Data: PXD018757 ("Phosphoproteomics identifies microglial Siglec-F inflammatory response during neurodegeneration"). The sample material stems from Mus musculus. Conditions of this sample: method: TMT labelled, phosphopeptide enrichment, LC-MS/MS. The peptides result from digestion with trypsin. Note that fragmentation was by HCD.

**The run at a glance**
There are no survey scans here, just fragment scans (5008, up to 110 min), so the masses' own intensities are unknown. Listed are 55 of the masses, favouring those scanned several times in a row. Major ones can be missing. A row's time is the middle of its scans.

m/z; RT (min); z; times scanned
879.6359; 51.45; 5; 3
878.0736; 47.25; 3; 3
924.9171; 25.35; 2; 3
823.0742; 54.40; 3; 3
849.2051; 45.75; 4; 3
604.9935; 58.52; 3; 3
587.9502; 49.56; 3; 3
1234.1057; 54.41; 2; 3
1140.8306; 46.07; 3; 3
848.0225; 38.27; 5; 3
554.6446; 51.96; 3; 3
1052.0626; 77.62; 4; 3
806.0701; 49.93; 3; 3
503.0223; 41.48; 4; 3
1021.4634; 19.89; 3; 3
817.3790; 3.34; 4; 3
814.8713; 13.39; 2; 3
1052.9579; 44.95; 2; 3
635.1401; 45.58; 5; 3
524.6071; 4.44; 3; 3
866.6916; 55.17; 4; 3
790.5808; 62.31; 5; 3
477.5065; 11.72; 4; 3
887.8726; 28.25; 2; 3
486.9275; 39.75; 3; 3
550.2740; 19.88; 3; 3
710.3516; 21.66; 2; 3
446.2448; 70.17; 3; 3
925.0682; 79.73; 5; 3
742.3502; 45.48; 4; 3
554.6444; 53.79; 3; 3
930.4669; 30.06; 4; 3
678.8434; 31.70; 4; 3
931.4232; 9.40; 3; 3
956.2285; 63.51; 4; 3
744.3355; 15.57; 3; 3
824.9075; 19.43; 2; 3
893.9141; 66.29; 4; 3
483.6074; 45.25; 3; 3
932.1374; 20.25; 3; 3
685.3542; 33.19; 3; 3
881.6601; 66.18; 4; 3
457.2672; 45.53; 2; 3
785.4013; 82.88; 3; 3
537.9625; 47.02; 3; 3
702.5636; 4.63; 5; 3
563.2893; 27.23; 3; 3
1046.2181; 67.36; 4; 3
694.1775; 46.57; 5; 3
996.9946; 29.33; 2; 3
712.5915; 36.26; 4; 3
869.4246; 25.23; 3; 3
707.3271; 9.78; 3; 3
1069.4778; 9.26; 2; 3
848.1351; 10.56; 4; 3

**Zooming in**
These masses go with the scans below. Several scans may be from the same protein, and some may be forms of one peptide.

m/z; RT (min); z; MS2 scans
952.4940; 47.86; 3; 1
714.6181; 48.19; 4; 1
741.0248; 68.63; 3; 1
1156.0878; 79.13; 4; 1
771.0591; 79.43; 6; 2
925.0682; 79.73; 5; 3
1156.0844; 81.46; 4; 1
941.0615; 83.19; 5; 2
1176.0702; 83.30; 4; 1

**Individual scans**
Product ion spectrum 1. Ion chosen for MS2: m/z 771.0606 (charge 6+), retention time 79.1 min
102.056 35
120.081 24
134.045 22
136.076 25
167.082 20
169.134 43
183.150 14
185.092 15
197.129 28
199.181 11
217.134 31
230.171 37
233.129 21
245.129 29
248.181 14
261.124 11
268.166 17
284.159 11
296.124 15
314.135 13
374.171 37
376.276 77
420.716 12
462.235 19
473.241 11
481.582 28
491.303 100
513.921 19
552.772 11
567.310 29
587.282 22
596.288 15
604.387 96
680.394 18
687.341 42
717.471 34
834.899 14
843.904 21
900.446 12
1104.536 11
Annotated peaks: [(491.30, "y2"), (604.39, "y3"), (376.28, "y1"), (169.13, "int. PV-CO"), (687.34, "b10-H3PO4++"), (374.17, "int. PFE"), (230.17, "tag ion"), (102.06, "imm. E"), (717.47, "y4"), (217.13, "int. PF-CO"), (567.31, "b3"), (245.13, "int. PF"), (197.13, "int. PV"), (136.08, "imm. Y"), (120.08, "imm. F"), (587.28, "b8-H2O++"), (843.90, "b13-H3PO4++"), (167.08, "int. PS-H2O"), (462.24, "b6-H2O++"), (680.39, "b4"), (268.17, "int. PVA"), (596.29, "b8++"), (296.12, "int. PSE-H2O"), (185.09, "int. PS"), (314.14, "int. PSE"), (900.45, "b14-H3PO4++"), (420.72, "b5++"), (284.16, "b3++"), (552.77, "b7++"), (1104.54, "b7"), (473.24, "int. PFEV")]
Proposed sequence: (+229.16)-AEHIC(+57.02)TYSLS(+79.97)PSELPVASVEK(+229.16)DSPES(+79.97)PFEVIIDK(+229.16)
ID confidence: 0.35
Alternative assignments: (+229.16)-AEHIC(+57.02)TYSLS(+79.97)PSELPVASVEK(+229.16)DS(+79.97)PESPFEVIIDK(+229.16) 0.30; (+229.16)-AEHIC(+57.02)TYSLS(+79.97)PSELPVAS(+79.97)VEK(+229.16)DSPESPFEVIIDK(+229.16) 0.05; (+229.16)-AEHIC(+57.02)TYS(+79.97)LSPSELPVASVEK(+229.16)DSPES(+79.97)PFEVIIDK(+229.16) 0.05; none of these 0.25
Source protein: Reticulon-3 (Rtn3, Q9ES97), if the peptide is right

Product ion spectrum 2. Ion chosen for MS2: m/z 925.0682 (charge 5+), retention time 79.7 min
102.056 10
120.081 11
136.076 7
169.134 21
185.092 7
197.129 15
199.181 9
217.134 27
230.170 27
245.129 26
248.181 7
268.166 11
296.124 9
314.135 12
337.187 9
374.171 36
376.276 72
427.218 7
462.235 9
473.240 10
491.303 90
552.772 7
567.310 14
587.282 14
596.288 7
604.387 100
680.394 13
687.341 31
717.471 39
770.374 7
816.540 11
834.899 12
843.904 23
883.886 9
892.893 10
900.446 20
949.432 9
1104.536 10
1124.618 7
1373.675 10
Annotated peaks: [(604.39, "y3"), (491.30, "y2"), (376.28, "y1"), (717.47, "y4"), (374.17, "int. PFE"), (687.34, "b10-H3PO4++"), (217.13, "int. PF-CO"), (230.17, "tag ion"), (245.13, "int. PF"), (843.90, "b13-H3PO4++"), (169.13, "int. PV-CO"), (900.45, "b14-H3PO4++"), (197.13, "int. PV"), (567.31, "b3"), (587.28, "b8-H2O++"), (680.39, "b4"), (314.14, "int. PSE"), (120.08, "imm. F"), (268.17, "int. PVA"), (816.54, "y5"), (1104.54, "b7"), (473.24, "int. PFEV"), (1373.68, "b10-H3PO4"), (892.89, "b13++"), (102.06, "imm. E"), (296.12, "int. PSE-H2O"), (949.43, "b14++"), (462.24, "b6-H2O++"), (883.89, "b13-H2O++"), (596.29, "b8++"), (185.09, "int. PS"), (136.08, "imm. Y"), (427.22, "int. PSEL"), (552.77, "b7++")]
Proposed sequence: (+229.16)-AEHIC(+57.02)TYSLS(+79.97)PSELPVASVEK(+229.16)DSPES(+79.97)PFEVIIDK(+229.16)
ID confidence: 0.30
Alternative assignments: (+229.16)-AEHIC(+57.02)TYSLS(+79.97)PSELPVASVEK(+229.16)DS(+79.97)PESPFEVIIDK(+229.16) 0.25; (+229.16)-AEHIC(+57.02)TYS(+79.97)LSPSELPVASVEK(+229.16)DSPES(+79.97)PFEVIIDK(+229.16) 0.10; (+229.16)-AEHIC(+57.02)TYS(+79.97)LSPSELPVASVEK(+229.16)DS(+79.97)PESPFEVIIDK(+229.16) 0.10; none of these 0.25
Source protein: Reticulon-3 (Rtn3, Q9ES97), if the peptide is right

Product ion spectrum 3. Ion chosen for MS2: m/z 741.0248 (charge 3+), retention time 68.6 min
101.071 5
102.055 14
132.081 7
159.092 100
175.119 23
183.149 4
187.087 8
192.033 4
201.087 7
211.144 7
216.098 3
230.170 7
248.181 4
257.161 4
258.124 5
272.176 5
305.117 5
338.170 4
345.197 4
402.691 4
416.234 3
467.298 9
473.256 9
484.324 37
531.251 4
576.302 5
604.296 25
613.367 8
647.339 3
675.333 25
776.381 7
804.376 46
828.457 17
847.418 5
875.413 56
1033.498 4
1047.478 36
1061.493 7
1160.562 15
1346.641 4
Annotated peaks: nothing assigned
Proposed sequence: none found

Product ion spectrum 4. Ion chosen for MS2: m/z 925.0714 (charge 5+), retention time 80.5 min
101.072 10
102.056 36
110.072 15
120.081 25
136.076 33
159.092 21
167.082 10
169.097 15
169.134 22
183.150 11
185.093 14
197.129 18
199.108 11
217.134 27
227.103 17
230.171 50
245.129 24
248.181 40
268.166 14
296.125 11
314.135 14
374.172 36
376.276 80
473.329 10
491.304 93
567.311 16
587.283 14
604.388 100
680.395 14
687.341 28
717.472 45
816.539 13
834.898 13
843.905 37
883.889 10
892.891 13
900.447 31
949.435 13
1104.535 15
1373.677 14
Annotated peaks: [(604.39, "y3"), (491.30, "y2"), (376.28, "y1"), (230.17, "tag ion"), (717.47, "y4"), (843.91, "b13-H3PO4++"), (102.06, "imm. E"), (374.17, "int. PFE"), (136.08, "imm. Y"), (900.45, "b14-H3PO4++"), (687.34, "b10-H3PO4++"), (217.13, "int. PF-CO"), (120.08, "imm. F"), (245.13, "int. PF"), (169.13, "int. PV-CO"), (197.13, "int. PV"), (227.10, "int. PE"), (567.31, "b3"), (1104.54, "b7"), (110.07, "imm. H"), (268.17, "int. PVA"), (680.40, "b4"), (1373.68, "b10-H3PO4"), (314.14, "int. PSE"), (587.28, "b8-H3PO4++"), (185.09, "int. SP"), (816.54, "y5"), (892.89, "b13++"), (949.44, "b14++"), (199.11, "int. PE-CO"), (296.13, "int. PSE-H2O"), (167.08, "int. SP-H2O"), (883.89, "b13-H2O++")]
Proposed sequence: (+229.16)-AEHIC(+57.02)TYS(+79.97)LSPSELPVASVEK(+229.16)DSPES(+79.97)PFEVIIDK(+229.16)
ID confidence: 0.30
Alternative assignments: (+229.16)-AEHIC(+57.02)TYS(+79.97)LSPSELPVASVEK(+229.16)DS(+79.97)PESPFEVIIDK(+229.16) 0.25; (+229.16)-AEHIC(+57.02)TYSLS(+79.97)PSELPVASVEK(+229.16)DSPES(+79.97)PFEVIIDK(+229.16) 0.10; (+229.16)-AEHIC(+57.02)TYSLS(+79.97)PSELPVASVEK(+229.16)DS(+79.97)PESPFEVIIDK(+229.16) 0.10; none of these 0.25
Source protein: Reticulon-3 (Rtn3, Q9ES97), if the peptide is right

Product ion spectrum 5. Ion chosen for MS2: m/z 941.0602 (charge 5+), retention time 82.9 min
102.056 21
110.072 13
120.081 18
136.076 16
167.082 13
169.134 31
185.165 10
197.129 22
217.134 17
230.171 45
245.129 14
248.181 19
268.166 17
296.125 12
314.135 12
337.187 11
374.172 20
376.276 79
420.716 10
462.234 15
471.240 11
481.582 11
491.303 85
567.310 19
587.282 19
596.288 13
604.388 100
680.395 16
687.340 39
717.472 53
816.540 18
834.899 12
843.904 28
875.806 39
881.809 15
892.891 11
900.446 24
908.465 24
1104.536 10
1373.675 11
Annotated peaks: [(604.39, "y3"), (491.30, "y2"), (376.28, "y1"), (717.47, "y4"), (230.17, "tag ion"), (687.34, "b10-H3PO4++"), (169.13, "int. PV-CO"), (843.90, "b13-H3PO4++"), (900.45, "b14-H3PO4++"), (197.13, "int. PV"), (102.06, "imm. E"), (374.17, "int. PFE"), (567.31, "b3"), (587.28, "b8-H2O++"), (120.08, "imm. F"), (816.54, "y5"), (217.13, "int. PF-CO"), (268.17, "int. PVA"), (680.40, "b4"), (136.08, "imm. Y"), (462.23, "b6-H2O++"), (245.13, "int. PF"), (596.29, "b8++"), (110.07, "imm. H"), (296.13, "int. PSE-H2O"), (314.14, "int. PSE"), (892.89, "b13++"), (471.24, "b6++"), (1373.68, "b10-H3PO4"), (420.72, "b5++"), (1104.54, "b7")]
Proposed sequence: (+229.16)-AEHIC(+57.02)TYSLS(+79.97)PSELPVASVEK(+229.16)DS(+79.97)PES(+79.97)PFEVIIDK(+229.16)
ID confidence: 0.50
Alternative assignments: (+229.16)-AEHIC(+57.02)TYS(+79.97)LSPSELPVASVEK(+229.16)DS(+79.97)PES(+79.97)PFEVIIDK(+229.16) 0.10; (+229.16)-AEHIC(+57.02)TYSLS(+79.97)PSELPVAS(+79.97)VEK(+229.16)DSPES(+79.97)PFEVIIDK(+229.16) 0.10; (+229.16)-AEHIC(+57.02)TYSLS(+79.97)PSELPVAS(+79.97)VEK(+229.16)DS(+79.97)PESPFEVIIDK(+229.16) 0.10; none of these 0.20
Source protein: Reticulon-3 (Rtn3, Q9ES97)

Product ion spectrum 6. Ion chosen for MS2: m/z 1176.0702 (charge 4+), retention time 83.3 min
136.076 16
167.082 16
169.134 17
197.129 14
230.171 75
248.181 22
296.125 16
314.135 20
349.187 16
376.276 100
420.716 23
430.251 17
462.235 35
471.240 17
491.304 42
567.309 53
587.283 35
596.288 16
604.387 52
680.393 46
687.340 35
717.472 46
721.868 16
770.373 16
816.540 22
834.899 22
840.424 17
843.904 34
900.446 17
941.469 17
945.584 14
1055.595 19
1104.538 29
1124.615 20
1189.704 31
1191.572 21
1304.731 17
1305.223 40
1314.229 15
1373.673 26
Annotated peaks: [(376.28, "y1"), (230.17, "tag ion"), (567.31, "b3"), (604.39, "y3"), (717.47, "y4"), (680.39, "b4"), (491.30, "y2"), (462.24, "b6-H2O++"), (587.28, "b8-H2O++"), (687.34, "b10-H3PO4++"), (843.90, "b13-H3PO4++"), (1189.70, "y8"), (1104.54, "b7"), (1373.67, "b10-H3PO4"), (420.72, "b5++"), (816.54, "y5"), (1191.57, "b8"), (314.14, "int. PSE"), (840.42, "b5"), (430.25, "b2"), (169.13, "int. PV-CO"), (941.47, "b6"), (471.24, "b6++"), (900.45, "b14-H3PO4++"), (136.08, "imm. Y"), (296.13, "int. PSE-H2O"), (596.29, "b8++"), (945.58, "y6"), (197.13, "int. PV")]
Proposed sequence: (+229.16)-AEHIC(+57.02)TYSLS(+79.97)PSELPVASVEK(+229.16)DS(+79.97)PES(+79.97)PFEVIIDK(+229.16)
ID confidence: 0.65
Alternative assignments: (+229.16)-AEHIC(+57.02)TYSLS(+79.97)PSELPVAS(+79.97)VEK(+229.16)DSPES(+79.97)PFEVIIDK(+229.16) 0.15; (+229.16)-AEHIC(+57.02)TYSLS(+79.97)PSELPVAS(+79.97)VEK(+229.16)DS(+79.97)PESPFEVIIDK(+229.16) 0.10
Source protein: Reticulon-3 (Rtn3, Q9ES97)

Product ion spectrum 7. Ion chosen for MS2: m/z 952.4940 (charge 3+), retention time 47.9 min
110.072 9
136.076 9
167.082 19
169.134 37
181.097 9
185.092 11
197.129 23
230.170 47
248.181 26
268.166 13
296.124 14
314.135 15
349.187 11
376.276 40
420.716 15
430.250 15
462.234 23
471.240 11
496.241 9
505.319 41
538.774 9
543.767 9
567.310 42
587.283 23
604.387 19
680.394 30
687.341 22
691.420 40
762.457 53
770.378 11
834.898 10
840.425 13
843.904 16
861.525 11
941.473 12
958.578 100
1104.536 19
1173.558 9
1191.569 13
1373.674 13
Annotated peaks: [(958.58, "y7"), (762.46, "y5"), (230.17, "tag ion"), (567.31, "b3"), (505.32, "y2"), (691.42, "y4"), (376.28, "y1"), (169.13, "int. PV-CO"), (680.39, "b4"), (587.28, "b8-H2O++"), (462.23, "b6-H2O++"), (197.13, "int. PV"), (687.34, "b10-H3PO4++"), (1104.54, "b7"), (604.39, "y3"), (167.08, "int. PS-H2O"), (843.90, "b13-H3PO4++"), (420.72, "b5++"), (314.14, "int. PSE"), (430.25, "b2"), (296.12, "int. PSE-H2O"), (1373.67, "b10-H3PO4"), (268.17, "int. PVA"), (840.43, "b5"), (1191.57, "b8"), (941.47, "b6"), (471.24, "b6++"), (185.09, "int. PS"), (861.53, "y6"), (1173.56, "b8-H2O"), (136.08, "imm. Y"), (543.77, "b7-H2O++"), (110.07, "imm. H")]
Proposed sequence: (+229.16)-AEHIC(+57.02)TYSLS(+79.97)PSELPVASVEK(+229.16)
ID confidence: 0.70
Alternative assignments: (+229.16)-AEHIC(+57.02)TYS(+79.97)LSPSELPVASVEK(+229.16) 0.15
Source protein: Reticulon-3 (Rtn3, Q9ES97)

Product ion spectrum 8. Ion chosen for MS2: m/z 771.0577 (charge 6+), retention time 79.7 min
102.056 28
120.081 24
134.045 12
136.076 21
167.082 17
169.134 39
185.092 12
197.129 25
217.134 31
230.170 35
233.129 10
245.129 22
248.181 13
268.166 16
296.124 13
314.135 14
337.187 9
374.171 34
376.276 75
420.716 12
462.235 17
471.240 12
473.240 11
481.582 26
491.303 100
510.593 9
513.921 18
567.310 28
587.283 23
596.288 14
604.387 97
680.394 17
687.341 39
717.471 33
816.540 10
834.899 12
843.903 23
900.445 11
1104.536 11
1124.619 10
Annotated peaks: [(491.30, "y2"), (604.39, "y3"), (376.28, "y1"), (169.13, "int. PV-CO"), (687.34, "b10-H3PO4++"), (230.17, "tag ion"), (374.17, "int. PFE"), (717.47, "y4"), (217.13, "int. PF-CO"), (102.06, "imm. E"), (567.31, "b3"), (197.13, "int. PV"), (120.08, "imm. F"), (843.90, "b13-H3PO4++"), (587.28, "b8-H2O++"), (245.13, "int. PF"), (136.08, "imm. Y"), (680.39, "b4"), (167.08, "int. PS-H2O"), (462.24, "b6-H2O++"), (268.17, "int. PVA"), (314.14, "int. PSE"), (596.29, "b8++"), (296.12, "int. PSE-H2O"), (420.72, "b5++"), (185.09, "int. PS"), (471.24, "b6++"), (1104.54, "b7"), (473.24, "int. PFEV"), (900.45, "b14-H3PO4++"), (816.54, "y5")]
Proposed sequence: (+229.16)-AEHIC(+57.02)TYSLS(+79.97)PSELPVASVEK(+229.16)DSPES(+79.97)PFEVIIDK(+229.16)
ID confidence: 0.30
Alternative assignments: (+229.16)-AEHIC(+57.02)TYSLS(+79.97)PSELPVASVEK(+229.16)DS(+79.97)PESPFEVIIDK(+229.16) 0.30; (+229.16)-AEHIC(+57.02)TYS(+79.97)LSPSELPVASVEK(+229.16)DSPES(+79.97)PFEVIIDK(+229.16) 0.05; (+229.16)-AEHIC(+57.02)TYSLS(+79.97)PSELPVAS(+79.97)VEK(+229.16)DSPESPFEVIIDK(+229.16) 0.05; none of these 0.30
Source protein: Reticulon-3 (Rtn3, Q9ES97), if the peptide is right

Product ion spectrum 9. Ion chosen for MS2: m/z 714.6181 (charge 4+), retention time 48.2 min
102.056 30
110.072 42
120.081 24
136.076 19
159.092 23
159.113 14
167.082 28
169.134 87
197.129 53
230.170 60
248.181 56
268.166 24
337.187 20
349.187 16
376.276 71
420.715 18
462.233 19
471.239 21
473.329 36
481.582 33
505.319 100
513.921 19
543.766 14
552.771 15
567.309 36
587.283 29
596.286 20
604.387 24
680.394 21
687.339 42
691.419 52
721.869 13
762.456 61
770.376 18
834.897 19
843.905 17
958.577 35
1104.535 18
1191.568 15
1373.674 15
Annotated peaks: [(505.32, "y2"), (169.13, "int. PV-CO"), (376.28, "y1"), (762.46, "y5"), (230.17, "tag ion"), (197.13, "int. PV"), (691.42, "y4"), (687.34, "b10-H3PO4++"), (110.07, "imm. H"), (567.31, "b3"), (958.58, "y7"), (102.06, "imm. E"), (587.28, "b8-H2O++"), (604.39, "y3"), (268.17, "int. PVA"), (680.39, "b4"), (471.24, "b6++"), (596.29, "b8++"), (462.23, "b6-H2O++"), (136.08, "imm. Y"), (420.72, "b5++"), (1104.54, "b7"), (843.91, "b13-H3PO4++"), (552.77, "b7++"), (1191.57, "b8"), (1373.67, "b10-H3PO4"), (543.77, "b7-H2O++")]
Proposed sequence: (+229.16)-AEHIC(+57.02)TYSLS(+79.97)PSELPVASVEK(+229.16)
ID confidence: 0.95
Alternative assignments: none found
Source protein: Reticulon-3 (Rtn3, Q9ES97)

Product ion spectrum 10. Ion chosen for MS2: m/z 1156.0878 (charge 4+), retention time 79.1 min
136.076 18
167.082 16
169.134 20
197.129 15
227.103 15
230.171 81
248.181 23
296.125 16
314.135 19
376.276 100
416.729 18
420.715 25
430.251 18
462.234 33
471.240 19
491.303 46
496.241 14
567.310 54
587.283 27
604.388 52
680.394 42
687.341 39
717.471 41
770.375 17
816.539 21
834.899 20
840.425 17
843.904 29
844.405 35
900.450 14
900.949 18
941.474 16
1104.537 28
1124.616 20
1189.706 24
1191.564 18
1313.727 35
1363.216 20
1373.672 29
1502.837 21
Relative to scan 9, the neutral mass is about 1765.88 Da heavier. Recurring here: scan 9's b3, b4, b5++, b6++, b7, b8 and y1.
Annotated peaks: [(376.28, "y1"), (230.17, "tag ion"), (567.31, "b3"), (604.39, "y3"), (491.30, "y2"), (680.39, "b4"), (717.47, "y4"), (687.34, "b10-H3PO4++"), (844.41, "b13-H3PO4++ isotope"), (1313.73, "y20-H3PO4++"), (462.23, "b6-H2O++"), (1373.67, "b10-H3PO4"), (843.90, "b13-H3PO4++"), (1104.54, "b7"), (587.28, "b8-H2O++"), (420.72, "b5++"), (1189.71, "y8"), (1502.84, "y11"), (816.54, "y5"), (169.13, "int. PV-CO"), (471.24, "b6++"), (314.14, "int. PSE"), (900.95, "b14-H3PO4++ isotope"), (136.08, "imm. Y"), (1191.56, "b8"), (430.25, "b2"), (840.43, "b5"), (941.47, "b6"), (296.13, "int. PSE-H2O"), (197.13, "int. PV"), (227.10, "int. PE"), (900.45, "b14-H3PO4++")]
Proposed sequence: (+229.16)-AEHIC(+57.02)TYSLS(+79.97)PSELPVASVEK(+229.16)DS(+79.97)PESPFEVIIDK(+229.16)
ID confidence: 0.50
Alternative assignments: (+229.16)-AEHIC(+57.02)TYSLS(+79.97)PSELPVAS(+79.97)VEK(+229.16)DSPESPFEVIIDK(+229.16) 0.10; (+229.16)-AEHIC(+57.02)TYS(+79.97)LSPSELPVASVEK(+229.16)DS(+79.97)PESPFEVIIDK(+229.16) 0.10; (+229.16)-AEHIC(+57.02)TYSLS(+79.97)PSELPVASVEK(+229.16)DSPES(+79.97)PFEVIIDK(+229.16) 0.10; none of these 0.20
Source protein: Reticulon-3 (Rtn3, Q9ES97)

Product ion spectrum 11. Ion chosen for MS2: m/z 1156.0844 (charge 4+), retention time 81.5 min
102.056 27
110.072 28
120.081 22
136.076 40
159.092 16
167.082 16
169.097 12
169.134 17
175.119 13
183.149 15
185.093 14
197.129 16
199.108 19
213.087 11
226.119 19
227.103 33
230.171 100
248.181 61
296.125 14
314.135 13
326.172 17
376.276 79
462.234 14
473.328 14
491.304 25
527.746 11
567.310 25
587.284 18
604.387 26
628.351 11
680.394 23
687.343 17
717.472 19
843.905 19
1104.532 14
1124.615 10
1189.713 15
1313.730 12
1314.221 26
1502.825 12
Annotated peaks: [(230.17, "tag ion"), (376.28, "y1"), (136.08, "imm. Y"), (227.10, "int. PE"), (110.07, "imm. H"), (102.06, "imm. E"), (1314.22, "y20-H3PO4++ isotope"), (604.39, "y3"), (567.31, "b3"), (491.30, "y2"), (680.39, "b4"), (120.08, "imm. F"), (199.11, "int. PE-CO"), (717.47, "y4"), (843.91, "b13-H3PO4++"), (587.28, "b8-H3PO4++"), (169.13, "int. PV-CO"), (687.34, "b10-H3PO4++"), (197.13, "int. PV"), (167.08, "int. SP-H2O"), (1189.71, "y8"), (296.13, "int. PSE-H2O"), (1104.53, "b7"), (185.09, "int. SP"), (462.23, "b6-H2O++"), (314.14, "int. PSE"), (1313.73, "y20-H3PO4++"), (1502.83, "y11")]
Proposed sequence: (+229.16)-AEHIC(+57.02)TYS(+79.97)LSPSELPVASVEK(+229.16)DS(+79.97)PESPFEVIIDK(+229.16)
ID confidence: 0.25
Alternative assignments: (+229.16)-AEHIC(+57.02)T(+79.97)YSLSPSELPVASVEK(+229.16)DS(+79.97)PESPFEVIIDK(+229.16) 0.25; (+229.16)-AEHIC(+57.02)TYSLS(+79.97)PSELPVASVEK(+229.16)DS(+79.97)PESPFEVIIDK(+229.16) 0.15; (+229.16)-AEHIC(+57.02)TYS(+79.97)LSPSELPVAS(+79.97)VEK(+229.16)DSPESPFEVIIDK(+229.16) 0.05; none of these 0.30
Source protein: Reticulon-3 (Rtn3, Q9ES97), if the peptide is right

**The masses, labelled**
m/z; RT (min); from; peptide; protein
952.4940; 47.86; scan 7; (+229.16)-AEHIC(+57.02)TYSLS(+79.97)PSELPVASVEK(+229.16) (site uncertain); Rtn3
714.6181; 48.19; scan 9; (+229.16)-AEHIC(+57.02)TYSLS(+79.97)PSELPVASVEK(+229.16); Rtn3
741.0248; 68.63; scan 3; unknown; -
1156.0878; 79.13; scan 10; (+229.16)-AEHIC(+57.02)TYSLS(+79.97)PSELPVASVEK(+229.16)DS(+79.97)PESPFEVIIDK(+229.16) (site uncertain); Rtn3
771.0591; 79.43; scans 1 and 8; (+229.16)-AEHIC(+57.02)TYSLS(+79.97)PSELPVASVEK(+229.16)DSPES(+79.97)PFEVIIDK(+229.16) (only a guess); Rtn3, if the peptide is right
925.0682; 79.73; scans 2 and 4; (+229.16)-AEHIC(+57.02)TYS(+79.97)LSPSELPVASVEK(+229.16)DSPES(+79.97)PFEVIIDK(+229.16) (only a guess); Rtn3, if the peptide is right
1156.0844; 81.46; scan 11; (+229.16)-AEHIC(+57.02)TYS(+79.97)LSPSELPVASVEK(+229.16)DS(+79.97)PESPFEVIIDK(+229.16) (only a guess); Rtn3, if the peptide is right
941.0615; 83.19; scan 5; (+229.16)-AEHIC(+57.02)TYSLS(+79.97)PSELPVASVEK(+229.16)DS(+79.97)PES(+79.97)PFEVIIDK(+229.16) (site uncertain); Rtn3
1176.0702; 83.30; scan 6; (+229.16)-AEHIC(+57.02)TYSLS(+79.97)PSELPVASVEK(+229.16)DS(+79.97)PES(+79.97)PFEVIIDK(+229.16) (site uncertain); Rtn3

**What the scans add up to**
- Scans 5, 6, 7, 9 and 10: 2 peptides of Reticulon-3 (Rtn3, Q9ES97). These scans cover residues 208-241 of its 964 residues. Scans 1, 2, 4, 8 and 11 may belong here too.